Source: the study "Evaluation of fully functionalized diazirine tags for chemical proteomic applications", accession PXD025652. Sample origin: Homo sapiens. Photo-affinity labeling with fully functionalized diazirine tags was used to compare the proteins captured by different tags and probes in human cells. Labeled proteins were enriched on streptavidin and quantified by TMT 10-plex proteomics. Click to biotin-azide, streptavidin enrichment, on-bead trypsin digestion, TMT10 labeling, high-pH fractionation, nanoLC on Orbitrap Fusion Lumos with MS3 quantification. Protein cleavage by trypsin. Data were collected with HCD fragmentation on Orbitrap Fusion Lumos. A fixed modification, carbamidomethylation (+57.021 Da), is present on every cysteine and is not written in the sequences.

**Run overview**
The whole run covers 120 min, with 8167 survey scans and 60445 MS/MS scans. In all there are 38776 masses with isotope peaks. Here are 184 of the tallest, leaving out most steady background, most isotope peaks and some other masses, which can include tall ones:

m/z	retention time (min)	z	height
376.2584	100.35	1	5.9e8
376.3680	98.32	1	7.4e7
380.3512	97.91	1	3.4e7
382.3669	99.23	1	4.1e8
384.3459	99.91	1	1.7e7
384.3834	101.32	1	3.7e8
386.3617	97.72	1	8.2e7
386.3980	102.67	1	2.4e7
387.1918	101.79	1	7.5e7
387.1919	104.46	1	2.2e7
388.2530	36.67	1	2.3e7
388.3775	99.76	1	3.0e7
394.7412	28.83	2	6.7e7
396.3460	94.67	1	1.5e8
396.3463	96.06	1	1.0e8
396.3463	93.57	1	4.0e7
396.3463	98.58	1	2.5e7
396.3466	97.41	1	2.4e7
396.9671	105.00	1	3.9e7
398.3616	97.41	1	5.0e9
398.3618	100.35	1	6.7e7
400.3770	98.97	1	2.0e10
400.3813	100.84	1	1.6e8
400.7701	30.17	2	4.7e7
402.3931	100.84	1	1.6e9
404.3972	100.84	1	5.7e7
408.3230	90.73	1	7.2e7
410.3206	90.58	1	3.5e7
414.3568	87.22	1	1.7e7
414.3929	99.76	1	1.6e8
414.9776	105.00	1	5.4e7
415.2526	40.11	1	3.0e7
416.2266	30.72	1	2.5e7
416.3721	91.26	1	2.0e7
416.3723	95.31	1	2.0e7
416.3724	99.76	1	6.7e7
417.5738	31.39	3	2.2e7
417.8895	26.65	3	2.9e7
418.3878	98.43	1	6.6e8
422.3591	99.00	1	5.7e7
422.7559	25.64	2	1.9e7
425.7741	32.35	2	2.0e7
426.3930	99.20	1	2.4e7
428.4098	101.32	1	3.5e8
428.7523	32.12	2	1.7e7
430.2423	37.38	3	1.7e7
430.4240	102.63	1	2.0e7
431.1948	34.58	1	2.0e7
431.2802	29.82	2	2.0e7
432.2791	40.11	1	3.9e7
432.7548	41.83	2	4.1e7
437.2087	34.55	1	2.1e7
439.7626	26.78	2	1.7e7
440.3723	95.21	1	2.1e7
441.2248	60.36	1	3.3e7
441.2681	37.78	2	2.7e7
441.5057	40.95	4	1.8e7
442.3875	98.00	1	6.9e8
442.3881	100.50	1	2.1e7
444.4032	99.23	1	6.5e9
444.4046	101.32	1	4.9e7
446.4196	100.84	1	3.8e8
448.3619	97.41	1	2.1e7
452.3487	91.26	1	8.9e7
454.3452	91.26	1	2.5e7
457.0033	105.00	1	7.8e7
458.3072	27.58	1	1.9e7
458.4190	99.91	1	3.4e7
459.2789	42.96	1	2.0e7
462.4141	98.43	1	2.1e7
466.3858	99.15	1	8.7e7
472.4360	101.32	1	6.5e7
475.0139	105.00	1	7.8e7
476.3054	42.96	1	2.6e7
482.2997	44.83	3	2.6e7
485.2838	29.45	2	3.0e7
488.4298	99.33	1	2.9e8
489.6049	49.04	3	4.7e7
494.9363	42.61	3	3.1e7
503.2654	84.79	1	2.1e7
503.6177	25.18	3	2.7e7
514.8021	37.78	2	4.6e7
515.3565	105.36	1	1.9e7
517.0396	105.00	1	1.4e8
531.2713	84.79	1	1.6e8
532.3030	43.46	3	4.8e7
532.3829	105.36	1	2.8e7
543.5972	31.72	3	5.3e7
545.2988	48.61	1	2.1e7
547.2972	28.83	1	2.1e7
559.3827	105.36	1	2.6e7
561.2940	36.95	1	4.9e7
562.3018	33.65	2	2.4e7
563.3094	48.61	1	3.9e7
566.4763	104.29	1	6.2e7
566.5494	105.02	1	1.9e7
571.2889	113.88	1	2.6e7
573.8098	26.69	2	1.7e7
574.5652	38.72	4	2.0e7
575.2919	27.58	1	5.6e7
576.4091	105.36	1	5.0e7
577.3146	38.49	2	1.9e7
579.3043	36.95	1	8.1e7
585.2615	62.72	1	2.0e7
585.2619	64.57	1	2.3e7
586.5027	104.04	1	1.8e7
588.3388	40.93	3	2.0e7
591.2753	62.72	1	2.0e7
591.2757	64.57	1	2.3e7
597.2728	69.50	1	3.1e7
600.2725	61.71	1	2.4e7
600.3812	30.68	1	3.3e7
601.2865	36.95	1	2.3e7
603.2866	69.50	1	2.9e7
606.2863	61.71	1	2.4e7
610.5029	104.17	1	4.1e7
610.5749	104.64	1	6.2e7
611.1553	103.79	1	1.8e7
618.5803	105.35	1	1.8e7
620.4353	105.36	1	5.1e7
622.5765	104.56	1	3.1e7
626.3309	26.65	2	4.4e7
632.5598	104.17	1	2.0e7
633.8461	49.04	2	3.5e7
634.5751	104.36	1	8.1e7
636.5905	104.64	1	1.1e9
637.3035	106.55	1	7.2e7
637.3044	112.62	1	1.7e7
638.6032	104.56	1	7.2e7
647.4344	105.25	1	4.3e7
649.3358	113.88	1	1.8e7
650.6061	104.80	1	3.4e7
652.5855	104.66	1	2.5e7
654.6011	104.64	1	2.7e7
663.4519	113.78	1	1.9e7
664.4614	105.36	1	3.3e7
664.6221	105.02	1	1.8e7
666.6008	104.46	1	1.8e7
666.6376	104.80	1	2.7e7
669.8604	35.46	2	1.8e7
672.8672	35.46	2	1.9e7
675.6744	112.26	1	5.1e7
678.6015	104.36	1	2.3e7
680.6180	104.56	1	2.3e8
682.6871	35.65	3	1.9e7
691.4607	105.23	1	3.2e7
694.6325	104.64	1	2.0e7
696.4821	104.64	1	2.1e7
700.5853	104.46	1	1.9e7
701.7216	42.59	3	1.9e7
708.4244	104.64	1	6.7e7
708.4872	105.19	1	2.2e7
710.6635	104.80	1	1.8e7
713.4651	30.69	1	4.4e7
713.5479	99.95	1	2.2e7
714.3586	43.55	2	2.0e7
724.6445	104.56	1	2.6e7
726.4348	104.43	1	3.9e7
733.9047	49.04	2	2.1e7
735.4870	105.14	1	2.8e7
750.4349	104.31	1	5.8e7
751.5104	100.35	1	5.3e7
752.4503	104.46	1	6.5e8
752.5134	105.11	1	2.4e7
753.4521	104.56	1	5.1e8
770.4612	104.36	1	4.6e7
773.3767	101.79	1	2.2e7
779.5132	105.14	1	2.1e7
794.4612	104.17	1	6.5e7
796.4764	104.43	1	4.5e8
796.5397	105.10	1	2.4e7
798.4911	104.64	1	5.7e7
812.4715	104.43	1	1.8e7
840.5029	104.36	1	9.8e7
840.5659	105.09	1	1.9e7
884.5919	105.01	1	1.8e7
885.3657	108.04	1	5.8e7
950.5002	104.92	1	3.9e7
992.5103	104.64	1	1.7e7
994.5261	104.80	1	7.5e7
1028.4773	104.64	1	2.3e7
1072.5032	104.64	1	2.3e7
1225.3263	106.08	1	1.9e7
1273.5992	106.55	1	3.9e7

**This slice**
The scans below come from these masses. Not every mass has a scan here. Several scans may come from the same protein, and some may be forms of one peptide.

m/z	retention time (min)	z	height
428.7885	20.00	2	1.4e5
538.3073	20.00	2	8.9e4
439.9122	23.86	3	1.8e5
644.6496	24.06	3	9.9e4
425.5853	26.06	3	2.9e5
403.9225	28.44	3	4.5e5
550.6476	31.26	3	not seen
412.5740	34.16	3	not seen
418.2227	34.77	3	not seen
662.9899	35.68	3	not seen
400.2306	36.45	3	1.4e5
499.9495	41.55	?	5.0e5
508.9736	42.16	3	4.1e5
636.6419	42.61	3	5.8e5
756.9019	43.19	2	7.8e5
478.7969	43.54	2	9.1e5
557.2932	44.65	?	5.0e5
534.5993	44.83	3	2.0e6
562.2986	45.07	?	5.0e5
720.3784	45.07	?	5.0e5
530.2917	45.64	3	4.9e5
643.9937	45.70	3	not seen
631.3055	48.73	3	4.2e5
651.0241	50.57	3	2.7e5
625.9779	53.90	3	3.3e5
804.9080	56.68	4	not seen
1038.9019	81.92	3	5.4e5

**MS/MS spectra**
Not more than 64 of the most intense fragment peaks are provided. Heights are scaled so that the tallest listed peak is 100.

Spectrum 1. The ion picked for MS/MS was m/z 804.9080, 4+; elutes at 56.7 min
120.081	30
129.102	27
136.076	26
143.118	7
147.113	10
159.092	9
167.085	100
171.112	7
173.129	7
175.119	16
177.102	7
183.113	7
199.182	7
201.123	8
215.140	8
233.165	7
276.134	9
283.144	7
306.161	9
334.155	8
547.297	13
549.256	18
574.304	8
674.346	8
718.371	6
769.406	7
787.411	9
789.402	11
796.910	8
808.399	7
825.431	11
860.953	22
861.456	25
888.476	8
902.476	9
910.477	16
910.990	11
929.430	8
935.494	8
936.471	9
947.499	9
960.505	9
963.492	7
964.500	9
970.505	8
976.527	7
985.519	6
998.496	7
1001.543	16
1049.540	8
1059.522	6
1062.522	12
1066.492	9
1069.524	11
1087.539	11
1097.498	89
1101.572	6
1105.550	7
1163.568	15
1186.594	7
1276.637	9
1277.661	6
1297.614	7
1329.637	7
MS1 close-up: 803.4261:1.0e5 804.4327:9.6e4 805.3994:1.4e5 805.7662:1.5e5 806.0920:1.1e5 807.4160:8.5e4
Ranked matches:
1. MKEIAEAYLGKTVTNAVVTVPAYFNDSQR selected as M+1 - tentative, 45%
2. MKEIAEAYLGKTVTN[+0.9840]AVVTVPAYFNDSQR - speculative, 10%
Peak assignments (top candidate): 120.08 imm F | 136.08 imm Y | 175.12 y1 | 549.26 y9^2 | 574.30 b16^3 | 825.43 b15^2 | 860.95 b16^2 | 861.46 b16^2 M+1 | 910.48 b17^2 | 1001.54 b19-18^2 | 1049.54 b9 | 1097.50 y9 | 1297.61 y11

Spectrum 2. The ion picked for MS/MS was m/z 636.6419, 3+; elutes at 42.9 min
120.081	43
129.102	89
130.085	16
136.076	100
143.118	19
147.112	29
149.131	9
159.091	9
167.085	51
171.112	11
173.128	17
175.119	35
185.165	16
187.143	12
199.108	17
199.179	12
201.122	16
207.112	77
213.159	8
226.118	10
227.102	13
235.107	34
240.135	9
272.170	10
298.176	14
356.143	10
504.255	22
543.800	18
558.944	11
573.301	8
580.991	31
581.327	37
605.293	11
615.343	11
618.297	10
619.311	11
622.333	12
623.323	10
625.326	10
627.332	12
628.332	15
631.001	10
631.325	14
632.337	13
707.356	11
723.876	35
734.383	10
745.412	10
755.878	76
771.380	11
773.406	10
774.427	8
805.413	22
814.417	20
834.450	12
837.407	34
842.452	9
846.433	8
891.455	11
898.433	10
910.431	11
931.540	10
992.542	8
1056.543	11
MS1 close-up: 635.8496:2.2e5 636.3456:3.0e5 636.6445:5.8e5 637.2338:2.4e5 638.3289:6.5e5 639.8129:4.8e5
Ranked matches:
1. SFYPEEVSSM[+15.9949]VLTKM[+15.9949]K - good, 90%
Peak assignments: 120.08 imm F | 129.10 y1-18 | 130.09 y1-17 | 136.08 imm Y | 147.11 y1 | 207.11 a2 | 235.11 b2 | 356.14 int PEE | 504.26 y13^3 | 707.36 y12^2 | 723.88 y13-64^2 | 755.88 y13^2 | 805.41 y14-64^2 | 837.41 y14^2 | 992.54 y9-64 | 1056.54 y9

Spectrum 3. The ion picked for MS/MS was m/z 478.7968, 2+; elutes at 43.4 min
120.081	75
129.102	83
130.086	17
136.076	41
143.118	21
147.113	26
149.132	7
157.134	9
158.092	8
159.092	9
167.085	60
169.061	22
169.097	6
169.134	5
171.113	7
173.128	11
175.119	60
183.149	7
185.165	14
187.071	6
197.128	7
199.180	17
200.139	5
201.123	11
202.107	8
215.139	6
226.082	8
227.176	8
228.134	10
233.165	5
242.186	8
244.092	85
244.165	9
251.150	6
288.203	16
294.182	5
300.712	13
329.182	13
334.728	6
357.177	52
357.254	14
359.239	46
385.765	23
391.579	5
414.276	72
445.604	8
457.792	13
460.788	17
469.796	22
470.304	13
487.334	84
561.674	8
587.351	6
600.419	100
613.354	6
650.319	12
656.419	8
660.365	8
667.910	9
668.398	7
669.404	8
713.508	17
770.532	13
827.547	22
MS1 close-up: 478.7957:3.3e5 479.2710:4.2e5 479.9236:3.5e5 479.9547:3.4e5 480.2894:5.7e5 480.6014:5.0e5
Ranked matches:
1. [+42.0106]-SGGLLKALR - firm, 99%
Peak assignments: 143.12 int GL-28 | 158.09 y1-17 | 169.06 b2-18 | 171.11 int GL | 175.12 y1 | 187.07 b2 | 199.18 int LL-28 | 200.14 int KA | 226.08 b3-18 | 227.18 int LL | 228.13 int GGL | 242.19 int LK | 244.09 b3 | 288.20 y2 | 300.71 y5^2 | 329.18 a4 | 357.18 b4 | 357.25 y6^2 | 359.24 y3 | 385.77 y7^2 | 414.28 y8^2 | 469.80 prec-18^2 | 470.30 y4-17 | 487.33 y4 | 600.42 y5 | 713.51 y6 | 827.55 y8

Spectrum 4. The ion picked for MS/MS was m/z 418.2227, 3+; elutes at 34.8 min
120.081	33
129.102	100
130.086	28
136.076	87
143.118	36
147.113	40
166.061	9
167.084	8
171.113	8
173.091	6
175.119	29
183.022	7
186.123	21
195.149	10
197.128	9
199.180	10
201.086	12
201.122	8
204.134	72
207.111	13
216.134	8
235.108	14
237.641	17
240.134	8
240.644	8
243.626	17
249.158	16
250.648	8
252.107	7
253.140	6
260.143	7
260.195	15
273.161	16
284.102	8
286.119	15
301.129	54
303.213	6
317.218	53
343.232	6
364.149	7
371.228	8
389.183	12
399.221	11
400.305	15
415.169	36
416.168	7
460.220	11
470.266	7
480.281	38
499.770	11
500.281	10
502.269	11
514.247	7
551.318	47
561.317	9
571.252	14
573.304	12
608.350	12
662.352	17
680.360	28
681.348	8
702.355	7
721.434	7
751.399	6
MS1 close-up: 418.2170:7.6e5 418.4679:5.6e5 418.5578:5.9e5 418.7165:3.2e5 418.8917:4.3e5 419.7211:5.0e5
Ranked matches:
1. MKEIAEAYLGK - firm, 99%
Peak assignments: 129.10 y1-18 | 130.09 y1-17 | 136.08 imm Y | 143.12 int LG-28 | 147.11 y1 | 171.11 int LG | 173.09 int AE-28 | 186.12 y2-18 | 201.09 int AE | 204.13 y2 | 207.11 int AY-28 | 235.11 int AY | 240.64 y4^2 | 260.14 b2 | 317.22 y3 | 364.15 int EAY | 371.23 int KEI | 389.18 b3 | 480.28 y4 | 502.27 b4 | 551.32 y5 | 561.32 y10^2 | 573.30 b5 | 662.35 y6-18 | 680.36 y6 | 702.36 b6 | 751.40 y7

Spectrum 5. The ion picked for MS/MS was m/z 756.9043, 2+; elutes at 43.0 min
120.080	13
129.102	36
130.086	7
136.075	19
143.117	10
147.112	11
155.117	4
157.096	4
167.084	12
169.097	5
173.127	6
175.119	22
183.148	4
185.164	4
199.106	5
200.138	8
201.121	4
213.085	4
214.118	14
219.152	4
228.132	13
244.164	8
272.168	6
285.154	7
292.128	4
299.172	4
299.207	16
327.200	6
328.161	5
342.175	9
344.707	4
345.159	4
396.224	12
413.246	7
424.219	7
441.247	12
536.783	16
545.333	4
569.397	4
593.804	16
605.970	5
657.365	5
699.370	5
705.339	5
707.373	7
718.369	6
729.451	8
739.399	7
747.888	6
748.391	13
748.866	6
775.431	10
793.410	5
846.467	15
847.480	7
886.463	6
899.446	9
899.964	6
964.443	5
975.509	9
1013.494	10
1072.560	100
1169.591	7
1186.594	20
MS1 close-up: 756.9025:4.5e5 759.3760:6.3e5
Ranked matches:
1. VGGLNPEATEEKIR - firm, 99%
Peak assignments: 129.10 a2 | 157.10 b2 | 175.12 y1 | 200.14 int LN-28 | 214.12 b3 | 228.13 int LN | 285.15 int GLN | 299.21 a4 | 327.20 b4 | 342.18 int GGLN | 413.25 a5 | 424.22 b5-17 | 441.25 b5 | 536.78 y9^2 | 545.33 y4 | 593.80 y10^2 | 657.37 y5-17 | 707.37 y13^2 | 747.89 prec-18^2 | 748.39 prec-17^2 | 775.43 y6 | 846.47 y7 | 975.51 y8 | 1072.56 y9 | 1169.59 y10-17 | 1186.59 y10

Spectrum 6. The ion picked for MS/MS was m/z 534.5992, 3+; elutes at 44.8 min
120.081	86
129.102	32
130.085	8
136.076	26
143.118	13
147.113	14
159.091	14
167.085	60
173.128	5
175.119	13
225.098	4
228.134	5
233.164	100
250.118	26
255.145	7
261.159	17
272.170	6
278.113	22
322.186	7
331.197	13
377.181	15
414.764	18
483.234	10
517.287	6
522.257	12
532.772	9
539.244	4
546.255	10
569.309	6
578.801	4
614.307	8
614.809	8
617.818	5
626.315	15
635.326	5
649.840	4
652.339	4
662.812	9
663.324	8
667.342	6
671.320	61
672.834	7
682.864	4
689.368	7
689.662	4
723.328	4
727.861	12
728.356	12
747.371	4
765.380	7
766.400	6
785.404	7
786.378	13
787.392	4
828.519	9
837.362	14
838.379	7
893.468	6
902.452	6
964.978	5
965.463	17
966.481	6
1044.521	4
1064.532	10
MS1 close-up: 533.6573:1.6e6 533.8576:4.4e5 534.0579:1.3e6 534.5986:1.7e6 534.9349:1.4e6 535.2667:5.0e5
Ranked matches: unassigned

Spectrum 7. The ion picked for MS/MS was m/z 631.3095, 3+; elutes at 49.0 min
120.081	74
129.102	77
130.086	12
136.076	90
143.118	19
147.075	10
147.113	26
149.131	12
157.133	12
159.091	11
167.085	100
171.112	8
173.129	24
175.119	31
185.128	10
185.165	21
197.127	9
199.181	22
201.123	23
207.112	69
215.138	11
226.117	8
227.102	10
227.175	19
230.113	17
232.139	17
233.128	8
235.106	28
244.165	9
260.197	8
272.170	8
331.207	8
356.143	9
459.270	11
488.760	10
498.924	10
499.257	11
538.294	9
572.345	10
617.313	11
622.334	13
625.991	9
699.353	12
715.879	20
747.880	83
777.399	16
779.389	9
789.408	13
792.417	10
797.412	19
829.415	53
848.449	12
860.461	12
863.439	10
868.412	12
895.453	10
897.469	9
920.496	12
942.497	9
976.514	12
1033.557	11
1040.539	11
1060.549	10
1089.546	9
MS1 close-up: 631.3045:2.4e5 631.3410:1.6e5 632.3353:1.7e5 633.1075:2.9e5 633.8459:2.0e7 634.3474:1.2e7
Relative to scan 2, the neutral mass is about 16.00 Da lighter. Shared peaks include that scan's b2 and y1. Shifted by that mass, divided by the ion's charge: that scan's y9 to 1040.54, y12^2 to 699.35, y13^2 to 747.88, y13^3 to 498.92, y14^2 to 829.42.
Ranked matches:
1. SFYPEEVSSM[+15.9949]VLTKMK - fair, 70%
2. SFYPEEVSSMVLTKM[+15.9949]K - speculative, 15%
Peak assignments (top candidate): 120.08 imm F | 129.10 y1-18 | 130.09 y1-17 | 136.08 imm Y | 147.11 y1 | 207.11 a2 | 235.11 b2 | 356.14 int PEE | 498.92 y13^3 | 499.26 y13^3 M+1 | 699.35 y12^2 | 715.88 y13-64^2 | 747.88 y13^2 | 797.41 y14-64^2 | 829.42 y14^2 | 1040.54 y9

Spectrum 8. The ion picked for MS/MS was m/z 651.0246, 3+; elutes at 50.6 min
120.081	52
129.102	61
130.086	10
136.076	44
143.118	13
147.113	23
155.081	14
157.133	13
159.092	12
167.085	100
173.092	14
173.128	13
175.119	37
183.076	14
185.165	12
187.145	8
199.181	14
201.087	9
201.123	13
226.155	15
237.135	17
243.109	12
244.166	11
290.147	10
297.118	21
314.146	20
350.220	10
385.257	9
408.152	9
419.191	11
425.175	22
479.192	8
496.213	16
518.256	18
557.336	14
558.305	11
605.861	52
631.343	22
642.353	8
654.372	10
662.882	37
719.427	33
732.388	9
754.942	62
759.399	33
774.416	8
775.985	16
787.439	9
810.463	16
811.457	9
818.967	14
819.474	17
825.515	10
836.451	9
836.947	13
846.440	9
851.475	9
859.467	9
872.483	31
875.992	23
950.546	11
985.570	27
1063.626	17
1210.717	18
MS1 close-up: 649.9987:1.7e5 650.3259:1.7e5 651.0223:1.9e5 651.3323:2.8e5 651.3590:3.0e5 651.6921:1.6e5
Ranked matches:
1. EANQAINPKLLQLVEDR - firm, 99%
Peak assignments: 173.09 a2 | 175.12 y1 | 183.08 b2-18 | 201.09 b2 | 226.16 int PK | 243.11 int NQ | 290.15 y2 | 297.12 b3-18 | 314.15 int ANQ | 419.19 y3 | 425.18 b4-18 | 496.21 b5-18 | 518.26 y4 | 557.34 y9^2 | 605.86 y10^2 | 631.34 y5 | 654.37 y11-17^2 | 662.88 y11^2 | 719.43 y12^2 | 754.94 y13^2 | 759.40 y6 | 810.46 y14-17^2 | 818.97 y14^2 | 819.47 y14^2 M+1 | 872.48 y7 | 875.99 y15^2 | 985.57 y8 | 1210.72 y10

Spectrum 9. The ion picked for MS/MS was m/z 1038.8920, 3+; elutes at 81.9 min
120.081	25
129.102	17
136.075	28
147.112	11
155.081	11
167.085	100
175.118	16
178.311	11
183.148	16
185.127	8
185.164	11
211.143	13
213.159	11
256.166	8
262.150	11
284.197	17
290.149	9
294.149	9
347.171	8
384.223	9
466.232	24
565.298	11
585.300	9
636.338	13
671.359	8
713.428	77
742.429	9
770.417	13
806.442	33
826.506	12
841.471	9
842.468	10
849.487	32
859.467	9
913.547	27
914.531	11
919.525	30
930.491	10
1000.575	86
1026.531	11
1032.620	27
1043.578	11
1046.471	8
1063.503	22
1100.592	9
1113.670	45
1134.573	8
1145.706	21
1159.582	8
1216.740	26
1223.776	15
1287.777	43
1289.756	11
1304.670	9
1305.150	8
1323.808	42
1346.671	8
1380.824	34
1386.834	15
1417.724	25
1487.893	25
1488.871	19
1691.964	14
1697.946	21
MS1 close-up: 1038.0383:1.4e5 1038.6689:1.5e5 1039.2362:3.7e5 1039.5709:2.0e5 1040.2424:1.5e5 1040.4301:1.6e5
Ranked matches:
1. LVAAPLFELYDNAPGYGPIISSLPQLLSR - good, 90%
Peak assignments: 120.08 imm F | 136.08 imm Y | 155.08 int PG | 175.12 y1 | 183.15 int PL-28 | 185.16 a2 | 211.14 int PL | 213.16 b2 | 262.15 y2 | 284.20 b3 | 585.30 int PGYGPI | 713.43 y6 | 826.51 y7 | 841.47 b8 | 849.49 y16^2 | 913.55 y8 | 1000.58 y9 | 1113.67 y10 | 1323.81 y12 | 1380.82 y13 | 1417.72 b13 | 1697.95 y16

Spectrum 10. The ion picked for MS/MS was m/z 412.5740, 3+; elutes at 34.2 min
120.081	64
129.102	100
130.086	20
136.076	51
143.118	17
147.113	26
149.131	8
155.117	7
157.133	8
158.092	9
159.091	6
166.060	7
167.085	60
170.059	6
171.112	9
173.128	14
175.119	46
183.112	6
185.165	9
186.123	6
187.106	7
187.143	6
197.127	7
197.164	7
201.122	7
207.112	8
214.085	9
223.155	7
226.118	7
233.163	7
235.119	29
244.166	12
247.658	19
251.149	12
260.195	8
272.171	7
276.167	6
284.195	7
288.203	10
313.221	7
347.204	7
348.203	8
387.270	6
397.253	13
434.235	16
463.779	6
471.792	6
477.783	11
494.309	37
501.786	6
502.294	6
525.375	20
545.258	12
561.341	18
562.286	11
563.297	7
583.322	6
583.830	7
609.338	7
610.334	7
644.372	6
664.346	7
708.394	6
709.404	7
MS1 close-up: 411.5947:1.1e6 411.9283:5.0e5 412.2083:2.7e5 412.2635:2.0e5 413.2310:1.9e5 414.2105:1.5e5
Ranked matches:
1. KAITFLQSATR - firm, 99%
Peak assignments: 120.08 imm F | 158.09 y1-17 | 175.12 y1 | 183.11 b2-17 | 272.17 b5-18^2 | 276.17 y2 | 313.22 b3 | 347.20 y3 | 434.24 y4 | 561.34 b5 | 562.29 y5
Looks chimeric with: KLVAIVDPHIK/3 at m/z 411.59, with 147.11 y1 | 260.20 y2 | 397.25 y3 | 494.31 y4 | 525.38 b5 | 609.34 y5

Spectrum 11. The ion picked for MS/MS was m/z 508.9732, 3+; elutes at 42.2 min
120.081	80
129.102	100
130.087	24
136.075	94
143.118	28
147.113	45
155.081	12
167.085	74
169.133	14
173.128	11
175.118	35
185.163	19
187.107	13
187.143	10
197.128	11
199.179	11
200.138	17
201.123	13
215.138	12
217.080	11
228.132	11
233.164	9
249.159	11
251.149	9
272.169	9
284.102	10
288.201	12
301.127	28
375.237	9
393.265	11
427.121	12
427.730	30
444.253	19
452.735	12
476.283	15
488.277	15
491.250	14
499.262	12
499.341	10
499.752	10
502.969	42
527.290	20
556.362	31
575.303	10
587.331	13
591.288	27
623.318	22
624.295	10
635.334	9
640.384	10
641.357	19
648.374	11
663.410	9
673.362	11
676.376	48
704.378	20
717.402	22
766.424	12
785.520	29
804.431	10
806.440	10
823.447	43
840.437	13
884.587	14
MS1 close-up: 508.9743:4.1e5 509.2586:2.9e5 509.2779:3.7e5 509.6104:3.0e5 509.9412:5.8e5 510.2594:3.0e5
Ranked matches:
1. QADVNLVNAKLLVK - firm, 99%
Peak assignments: 129.10 y1-18 | 130.09 y1-17 | 147.11 y1 | 393.27 y7^2 | 499.34 y9^2 | 502.97 prec-18^3 | 527.29 b10^2 | 556.36 y10^2 | 623.32 b6-18 | 624.30 b6-17 | 663.41 y12^2 | 785.52 y7 | 884.59 y8
Looks chimeric with: RVVYSAFLM[+15.9949]ATPR/3 at m/z 509.61, with 175.12 y1 | 272.17 y2 | 444.25 y4 | 591.29 y5 | 676.38 b6 | 704.38 y6 | 823.45 b7

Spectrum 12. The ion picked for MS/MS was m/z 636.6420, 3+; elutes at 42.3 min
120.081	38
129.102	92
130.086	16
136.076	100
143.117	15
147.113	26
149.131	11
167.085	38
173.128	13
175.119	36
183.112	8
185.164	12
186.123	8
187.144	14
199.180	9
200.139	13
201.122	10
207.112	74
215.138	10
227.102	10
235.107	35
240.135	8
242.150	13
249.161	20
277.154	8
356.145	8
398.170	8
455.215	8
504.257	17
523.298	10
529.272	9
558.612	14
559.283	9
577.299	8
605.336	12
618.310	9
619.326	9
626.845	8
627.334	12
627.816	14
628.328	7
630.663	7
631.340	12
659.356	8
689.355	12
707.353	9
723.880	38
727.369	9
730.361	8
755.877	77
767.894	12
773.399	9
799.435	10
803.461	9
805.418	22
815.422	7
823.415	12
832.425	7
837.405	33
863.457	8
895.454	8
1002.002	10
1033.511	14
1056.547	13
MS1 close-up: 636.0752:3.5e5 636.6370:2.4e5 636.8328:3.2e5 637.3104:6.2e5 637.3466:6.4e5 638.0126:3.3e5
Same precursor as scan 2. The peaks in common include scan 2's b2, y1, y9, y12^2, y13^2, y13^3 and y14^2.
Ranked matches:
1. SFYPEEVSSM[+15.9949]VLTKM[+15.9949]K - good, 90%
Peak assignments: 120.08 imm F | 129.10 y1-18 | 130.09 y1-17 | 136.08 imm Y | 147.11 y1 | 207.11 a2 | 235.11 b2 | 356.15 int PEE | 398.17 b3 | 455.22 int PEEV | 504.26 y13^3 | 523.30 y4 | 558.61 y14^3 | 707.35 y12^2 | 723.88 y13-64^2 | 755.88 y13^2 | 837.41 y14^2 | 1056.55 y9

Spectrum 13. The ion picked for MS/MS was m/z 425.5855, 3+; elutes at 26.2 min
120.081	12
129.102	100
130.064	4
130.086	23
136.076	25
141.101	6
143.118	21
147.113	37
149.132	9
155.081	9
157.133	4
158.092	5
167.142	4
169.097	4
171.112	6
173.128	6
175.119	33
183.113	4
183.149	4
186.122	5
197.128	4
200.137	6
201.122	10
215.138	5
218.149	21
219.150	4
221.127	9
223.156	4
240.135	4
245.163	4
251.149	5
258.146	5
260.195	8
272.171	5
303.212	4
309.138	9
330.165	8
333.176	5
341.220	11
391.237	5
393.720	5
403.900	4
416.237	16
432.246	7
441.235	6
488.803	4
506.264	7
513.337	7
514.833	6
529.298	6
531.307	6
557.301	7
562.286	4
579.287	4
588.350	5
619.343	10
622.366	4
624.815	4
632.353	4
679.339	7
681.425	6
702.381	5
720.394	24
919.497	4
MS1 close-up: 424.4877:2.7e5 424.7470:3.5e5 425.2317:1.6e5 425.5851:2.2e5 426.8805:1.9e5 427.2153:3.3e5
Ranked matches:
1. VKKTWTVVDAK - firm, 99%
Peak assignments: 129.10 y1-18 | 130.09 y1-17 | 147.11 y1 | 200.14 y2-18 | 201.12 y2-17 | 218.15 y2 | 333.18 y3 | 432.25 y4 | 529.30 b9^2 | 531.31 y5 | 588.35 y10^2 | 632.35 y6 | 919.50 y8

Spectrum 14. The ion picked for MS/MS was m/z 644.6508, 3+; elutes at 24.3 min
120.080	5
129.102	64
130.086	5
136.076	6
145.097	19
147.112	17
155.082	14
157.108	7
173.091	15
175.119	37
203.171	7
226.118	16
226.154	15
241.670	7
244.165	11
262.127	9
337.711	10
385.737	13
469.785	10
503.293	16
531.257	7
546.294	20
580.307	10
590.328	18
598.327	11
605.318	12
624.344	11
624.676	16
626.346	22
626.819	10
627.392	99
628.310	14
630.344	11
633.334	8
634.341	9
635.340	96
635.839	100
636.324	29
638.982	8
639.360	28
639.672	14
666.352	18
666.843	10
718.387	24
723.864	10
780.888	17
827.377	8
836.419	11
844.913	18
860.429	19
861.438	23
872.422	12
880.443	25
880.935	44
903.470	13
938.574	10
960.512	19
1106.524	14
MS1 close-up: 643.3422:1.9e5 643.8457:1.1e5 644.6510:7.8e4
Ranked matches:
1. ATAQDNPKSATEQSGTGIR - firm, 99%
Peak assignments: 145.10 a2 | 155.08 b2-18 | 157.11 y1-18 | 173.09 b2 | 175.12 y1 | 226.12 b3-18 | 503.29 y5 | 590.33 y6 | 638.98 prec-17^3 | 666.35 y13^2 | 718.39 y7 | 780.89 y15^2 | 844.91 y16^2 | 880.44 y17^2 | 1106.52 y11

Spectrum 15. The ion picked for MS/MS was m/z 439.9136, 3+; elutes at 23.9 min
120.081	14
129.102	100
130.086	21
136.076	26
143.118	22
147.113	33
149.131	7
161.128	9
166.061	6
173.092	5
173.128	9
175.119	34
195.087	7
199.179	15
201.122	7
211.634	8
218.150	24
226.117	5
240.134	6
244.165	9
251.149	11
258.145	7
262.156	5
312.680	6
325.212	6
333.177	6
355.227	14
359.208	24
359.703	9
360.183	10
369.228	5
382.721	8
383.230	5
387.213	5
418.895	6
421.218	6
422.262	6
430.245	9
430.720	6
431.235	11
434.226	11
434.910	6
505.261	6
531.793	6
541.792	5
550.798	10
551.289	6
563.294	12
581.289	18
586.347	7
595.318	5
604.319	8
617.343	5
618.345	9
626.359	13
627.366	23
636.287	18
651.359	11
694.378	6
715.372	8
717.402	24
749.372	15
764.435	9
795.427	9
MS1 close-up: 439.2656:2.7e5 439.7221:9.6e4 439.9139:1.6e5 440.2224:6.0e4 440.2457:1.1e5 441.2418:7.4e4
Ranked matches:
1. RHKTTIFTDAK - firm, 99%
Peak assignments: 120.08 imm F | 129.10 y1-18 | 130.09 y1-17 | 147.11 y1 | 201.12 y2-17 | 211.63 b3^2 | 218.15 y2 | 262.16 b4^2 | 312.68 b5^2 | 333.18 y3 | 369.23 b6^2 | 422.26 b3 | 434.23 y4 | 541.79 b9-18^2 | 550.80 b9^2 | 581.29 y5 | 694.38 y6 | 795.43 y7

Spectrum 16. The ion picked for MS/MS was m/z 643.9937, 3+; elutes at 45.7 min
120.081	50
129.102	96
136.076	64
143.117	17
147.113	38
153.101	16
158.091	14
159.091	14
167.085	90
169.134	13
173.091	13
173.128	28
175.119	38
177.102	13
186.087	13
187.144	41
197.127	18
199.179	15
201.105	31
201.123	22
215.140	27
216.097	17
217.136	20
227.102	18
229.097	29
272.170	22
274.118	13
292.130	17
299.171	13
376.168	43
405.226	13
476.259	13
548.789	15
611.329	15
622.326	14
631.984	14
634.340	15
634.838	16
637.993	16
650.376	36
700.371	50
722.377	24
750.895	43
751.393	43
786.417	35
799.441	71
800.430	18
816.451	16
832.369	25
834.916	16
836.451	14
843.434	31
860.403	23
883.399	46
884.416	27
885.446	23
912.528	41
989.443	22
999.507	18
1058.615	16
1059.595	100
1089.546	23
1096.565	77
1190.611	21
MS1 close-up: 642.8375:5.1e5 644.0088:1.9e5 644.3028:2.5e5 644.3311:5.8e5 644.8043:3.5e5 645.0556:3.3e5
Ranked matches:
1. [+42.0106]-TTNAGPLHPYWPQHLR - firm, 99%
Peak assignments: 136.08 imm Y | 158.09 y1-17 | 159.09 imm W | 175.12 y1 | 227.10 b2-18 | 405.23 int GPLH | 476.26 int PQHL | 548.79 y8^2 | 637.99 prec-18^3 | 650.38 y5 | 722.38 y11^2 | 750.90 y12^2 | 751.39 y12^2 M+1 | 786.42 y13^2 | 834.92 y14-17^2 | 836.45 y6 | 843.43 y14^2 | 885.45 y15-17^2 | 999.51 y7 | 1096.57 y8

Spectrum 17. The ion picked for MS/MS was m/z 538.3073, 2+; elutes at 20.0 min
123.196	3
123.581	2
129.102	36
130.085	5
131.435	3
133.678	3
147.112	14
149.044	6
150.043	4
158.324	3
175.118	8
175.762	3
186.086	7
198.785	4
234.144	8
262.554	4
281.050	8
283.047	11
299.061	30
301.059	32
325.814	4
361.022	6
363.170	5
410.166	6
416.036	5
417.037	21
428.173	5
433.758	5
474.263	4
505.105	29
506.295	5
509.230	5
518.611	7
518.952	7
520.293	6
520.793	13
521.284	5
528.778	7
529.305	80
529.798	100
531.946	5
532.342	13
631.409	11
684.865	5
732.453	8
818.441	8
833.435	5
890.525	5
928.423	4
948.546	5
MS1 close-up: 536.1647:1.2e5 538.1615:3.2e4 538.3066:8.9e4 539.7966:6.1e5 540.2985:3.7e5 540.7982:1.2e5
Ranked matches:
1. QGSATVGLKSK - firm, 99%
Peak assignments: 129.10 y1-18 | 130.09 y1-17 | 147.11 y1 | 186.09 b2 | 234.14 y2 | 428.17 b5-17 | 529.31 prec-18^2 | 529.80 prec-17^2 | 532.34 y5 | 631.41 y6 | 732.45 y7 | 890.53 y9

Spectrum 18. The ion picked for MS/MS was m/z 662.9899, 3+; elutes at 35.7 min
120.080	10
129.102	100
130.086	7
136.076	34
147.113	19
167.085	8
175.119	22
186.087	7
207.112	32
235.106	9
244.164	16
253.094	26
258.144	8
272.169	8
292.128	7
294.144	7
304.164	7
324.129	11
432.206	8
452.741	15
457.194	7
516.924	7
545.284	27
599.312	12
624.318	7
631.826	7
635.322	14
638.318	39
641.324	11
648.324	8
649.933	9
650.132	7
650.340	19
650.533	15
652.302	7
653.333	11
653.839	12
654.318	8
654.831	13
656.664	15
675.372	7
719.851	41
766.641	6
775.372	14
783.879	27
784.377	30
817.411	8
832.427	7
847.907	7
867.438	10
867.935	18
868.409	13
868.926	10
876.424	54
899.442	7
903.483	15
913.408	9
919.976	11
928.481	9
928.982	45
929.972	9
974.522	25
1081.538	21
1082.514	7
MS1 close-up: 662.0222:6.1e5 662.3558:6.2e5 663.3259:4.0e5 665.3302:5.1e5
Ranked matches:
1. DHASIQM[+15.9949]N[+0.9840]VAEVDKVTGR - tentative, 60%
2. DHASIQM[+15.9949]NVAEVDKVTGR selected as M+1 - speculative, 10%
Peak assignments (top candidate): 175.12 y1 | 253.09 b2 | 272.17 y5-17^2 | 324.13 b3 | 652.30 b6 | 675.37 y6 | 832.43 y15^2 | 867.94 y16^2 | 903.48 y8 | 974.52 y9

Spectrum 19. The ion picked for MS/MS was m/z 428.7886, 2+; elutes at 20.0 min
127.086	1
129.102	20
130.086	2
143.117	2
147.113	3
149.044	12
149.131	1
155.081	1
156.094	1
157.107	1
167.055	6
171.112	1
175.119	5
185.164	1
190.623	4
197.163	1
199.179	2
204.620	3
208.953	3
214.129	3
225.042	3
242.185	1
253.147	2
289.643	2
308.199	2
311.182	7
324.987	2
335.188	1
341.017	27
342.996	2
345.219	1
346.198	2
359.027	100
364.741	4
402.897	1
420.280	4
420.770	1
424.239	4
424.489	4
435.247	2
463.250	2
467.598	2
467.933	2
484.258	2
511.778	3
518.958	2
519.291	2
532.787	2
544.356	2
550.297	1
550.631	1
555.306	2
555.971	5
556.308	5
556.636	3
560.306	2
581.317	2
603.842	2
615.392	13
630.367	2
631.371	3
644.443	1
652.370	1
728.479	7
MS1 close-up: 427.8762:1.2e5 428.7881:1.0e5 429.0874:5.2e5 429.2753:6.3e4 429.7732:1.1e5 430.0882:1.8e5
Ranked matches:
1. KLAAKGLR - good, 85%
Peak assignments: 157.11 y1-18 | 175.12 y1 | 242.19 b2 | 308.20 y6^2 | 345.22 y3 | 364.74 y7^2 | 420.28 prec-17^2 | 544.36 y5 | 615.39 y6 | 728.48 y7

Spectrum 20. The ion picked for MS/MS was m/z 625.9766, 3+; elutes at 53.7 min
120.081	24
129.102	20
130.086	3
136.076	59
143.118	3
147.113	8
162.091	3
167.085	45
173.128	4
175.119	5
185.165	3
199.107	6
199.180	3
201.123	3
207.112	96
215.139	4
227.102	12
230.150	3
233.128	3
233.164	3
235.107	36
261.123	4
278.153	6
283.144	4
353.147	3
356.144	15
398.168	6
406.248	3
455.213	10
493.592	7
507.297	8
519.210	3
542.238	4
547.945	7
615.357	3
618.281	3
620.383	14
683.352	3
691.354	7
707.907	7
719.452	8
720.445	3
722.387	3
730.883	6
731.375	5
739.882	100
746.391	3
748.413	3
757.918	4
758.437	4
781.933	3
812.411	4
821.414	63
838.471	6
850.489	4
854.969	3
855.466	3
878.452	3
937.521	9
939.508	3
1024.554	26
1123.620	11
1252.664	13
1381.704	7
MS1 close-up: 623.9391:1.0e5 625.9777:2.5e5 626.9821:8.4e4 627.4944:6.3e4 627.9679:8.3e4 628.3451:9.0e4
Against scan 2, the neutral mass is about 32.00 Da lighter. Shared peaks include that scan's b2 and y1. Shifted by that mass, divided by the ion's charge: scan 2's y9 to 1024.55, y12^2 to 691.35, y13^2 to 739.88, y13^3 to 493.59, y14^2 to 821.41.
Ranked matches:
1. SFYPEEVSSMVLTKMK - firm, 99%
Peak assignments: 120.08 imm F | 129.10 y1-18 | 130.09 y1-17 | 136.08 imm Y | 147.11 y1 | 199.11 int PE-28 | 207.11 a2 | 215.14 int LT | 227.10 int PE | 230.15 int TK | 235.11 b2 | 261.12 y2-17 | 278.15 y2 | 356.14 int PEE | 398.17 b3 | 406.25 y3 | 455.21 int PEEV | 493.59 y13^3 | 507.30 y4 | 519.21 int YPEE | 547.95 y14^3 | 620.38 y5 | 691.35 y12^2 | 719.45 y6 | 730.88 y13-18^2 | 731.38 y13-17^2 | 739.88 y13^2 | 812.41 y14-18^2 | 821.41 y14^2 | 850.49 y7 | 937.52 y8 | 1024.55 y9 | 1123.62 y10 | 1252.66 y11 | 1381.70 y12

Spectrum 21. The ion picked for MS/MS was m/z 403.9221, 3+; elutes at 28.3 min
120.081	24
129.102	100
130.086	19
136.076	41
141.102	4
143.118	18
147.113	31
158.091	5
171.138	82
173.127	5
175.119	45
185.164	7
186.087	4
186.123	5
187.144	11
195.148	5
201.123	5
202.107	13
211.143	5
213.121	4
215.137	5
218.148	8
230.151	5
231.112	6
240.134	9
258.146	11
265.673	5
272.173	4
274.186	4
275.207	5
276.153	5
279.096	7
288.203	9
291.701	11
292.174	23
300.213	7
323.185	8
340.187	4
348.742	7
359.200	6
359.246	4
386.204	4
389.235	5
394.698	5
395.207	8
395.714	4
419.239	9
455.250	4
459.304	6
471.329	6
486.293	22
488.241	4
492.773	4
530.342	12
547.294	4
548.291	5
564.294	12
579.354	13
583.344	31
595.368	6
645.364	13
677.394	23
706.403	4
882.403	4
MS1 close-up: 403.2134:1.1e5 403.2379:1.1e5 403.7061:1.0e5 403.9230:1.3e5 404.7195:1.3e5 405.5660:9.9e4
Ranked matches:
1. KTKVGLPPLEK - firm, 99%
Peak assignments: 129.10 y1-18 | 130.09 y1-17 | 147.11 y1 | 213.12 b2-17 | 230.15 b2 | 258.15 y2-18 | 276.15 y2 | 292.17 y5^2 | 340.19 int PLE | 389.24 y3 | 459.30 b9-17^2 | 486.29 y4 | 583.34 y5

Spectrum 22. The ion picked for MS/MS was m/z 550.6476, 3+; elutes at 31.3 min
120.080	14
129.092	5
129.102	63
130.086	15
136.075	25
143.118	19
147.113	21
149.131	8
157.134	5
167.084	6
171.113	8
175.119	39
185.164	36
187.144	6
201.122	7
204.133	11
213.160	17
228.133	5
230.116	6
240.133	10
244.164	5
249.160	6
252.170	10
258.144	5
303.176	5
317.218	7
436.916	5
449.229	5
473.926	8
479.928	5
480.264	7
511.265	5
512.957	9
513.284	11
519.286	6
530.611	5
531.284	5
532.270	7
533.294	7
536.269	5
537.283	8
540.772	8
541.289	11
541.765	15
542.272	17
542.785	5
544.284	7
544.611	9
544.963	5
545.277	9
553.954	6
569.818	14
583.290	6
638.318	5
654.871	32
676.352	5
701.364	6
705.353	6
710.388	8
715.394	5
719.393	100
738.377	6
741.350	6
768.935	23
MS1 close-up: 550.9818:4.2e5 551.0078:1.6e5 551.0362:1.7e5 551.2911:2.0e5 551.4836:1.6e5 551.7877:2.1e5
Ranked matches:
1. IVEGILKRPPDEQR - firm, 99%
Peak assignments: 175.12 y1 | 185.16 a2 | 213.16 b2 | 303.18 y2 | 436.92 y11^3 | 449.23 y7^2 | 479.93 y12^3 | 480.26 y12^3 M+1 | 512.96 y13^3 | 569.82 y9^2 | 654.87 y11^2 | 710.39 y12-18^2 | 719.39 y12^2 | 741.35 y6 | 768.94 y13^2

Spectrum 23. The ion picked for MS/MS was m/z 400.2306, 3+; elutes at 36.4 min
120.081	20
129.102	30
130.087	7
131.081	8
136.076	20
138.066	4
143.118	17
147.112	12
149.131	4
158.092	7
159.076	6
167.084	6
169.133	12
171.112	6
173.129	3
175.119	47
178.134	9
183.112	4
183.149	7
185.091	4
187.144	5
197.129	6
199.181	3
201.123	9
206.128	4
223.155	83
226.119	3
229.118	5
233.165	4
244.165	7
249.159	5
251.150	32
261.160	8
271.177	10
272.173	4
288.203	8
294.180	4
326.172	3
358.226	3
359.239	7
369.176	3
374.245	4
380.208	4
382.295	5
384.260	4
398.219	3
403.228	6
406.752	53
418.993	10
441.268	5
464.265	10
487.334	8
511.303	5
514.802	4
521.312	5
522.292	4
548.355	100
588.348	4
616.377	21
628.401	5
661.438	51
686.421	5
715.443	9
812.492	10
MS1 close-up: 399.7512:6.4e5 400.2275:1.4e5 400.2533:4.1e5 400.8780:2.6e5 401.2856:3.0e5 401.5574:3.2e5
Ranked matches:
1. GTLDPVEKALR - firm, 99%
Peak assignments: 131.08 a2 | 158.09 y1-17 | 159.08 b2 | 175.12 y1 | 244.17 a3 | 271.18 y2-17 | 288.20 y2 | 326.17 int LDP | 358.23 y6^2 | 359.24 y3 | 369.18 b4-18 | 406.75 y7^2 | 464.27 y8^2 | 487.33 y4 | 616.38 y5 | 715.44 y6 | 812.49 y7

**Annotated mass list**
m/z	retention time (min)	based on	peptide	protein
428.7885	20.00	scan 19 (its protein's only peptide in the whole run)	KLAAKGLR	NDUFB3 (rests on one peptide)
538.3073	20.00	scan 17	QGSATVGLKSK	PSMA1
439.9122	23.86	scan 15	RHKTTIFTDAK	ELOB
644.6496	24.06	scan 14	ATAQDNPKSATEQSGTGIR	AIFM1
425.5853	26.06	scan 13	VKKTWTVVDAK	XRCC5
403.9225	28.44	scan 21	KTKVGLPPLEK	HADHB
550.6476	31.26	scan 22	IVEGILKRPPDEQR	ELOB
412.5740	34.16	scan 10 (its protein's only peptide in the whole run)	KAITFLQSATR	RFC4 (rests on one peptide)
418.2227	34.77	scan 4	MKEIAEAYLGK	HSPA8
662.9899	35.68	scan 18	DHASIQM[+15.9949]N[+0.9840]VAEVDKVTGR (uncertain)	RPS21, if the peptide is right
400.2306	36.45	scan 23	GTLDPVEKALR	HSPA8
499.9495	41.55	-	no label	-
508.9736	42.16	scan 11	QADVNLVNAKLLVK	PHGDH
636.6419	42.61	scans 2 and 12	SFYPEEVSSM[+15.9949]VLTKM[+15.9949]K	HSPA8
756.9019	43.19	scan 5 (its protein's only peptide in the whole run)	VGGLNPEATEEKIR	HNRNPAB (or a close relative) (rests on one peptide)
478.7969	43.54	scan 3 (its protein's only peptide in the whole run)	[+42.0106]-SGGLLKALR	NCBP2 (rests on one peptide)
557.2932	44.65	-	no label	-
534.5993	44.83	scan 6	no label	-
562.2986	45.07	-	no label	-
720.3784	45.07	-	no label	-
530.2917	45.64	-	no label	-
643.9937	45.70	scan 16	[+42.0106]-TTNAGPLHPYWPQHLR	EBP
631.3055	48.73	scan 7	SFYPEEVSSM[+15.9949]VLTKMK (site uncertain)	HSPA8
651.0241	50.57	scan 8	EANQAINPKLLQLVEDR	DDX5
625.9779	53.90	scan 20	SFYPEEVSSMVLTKMK	HSPA8
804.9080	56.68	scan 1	MKEIAEAYLGKTVTNAVVTVPAYFNDSQR selected as M+1 (only a guess)	HSPA8, if the peptide is right
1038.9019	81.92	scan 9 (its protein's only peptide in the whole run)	LVAAPLFELYDNAPGYGPIISSLPQLLSR	NUDT21 (rests on one peptide)

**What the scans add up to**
- Scans 2, 4, 7, 12, 20 and 23: 3 peptides of Heat shock cognate 71 kDa protein (HSPA8, P11142). These scans cover residues 113-137 and 312-322 of its 646 residues. Scan 1 may belong here too.
- Scans 15 and 22: 2 peptides of Elongin-B (ELOB, Q15370). These scans cover residues 9-19 and 30-43 of its 118 residues.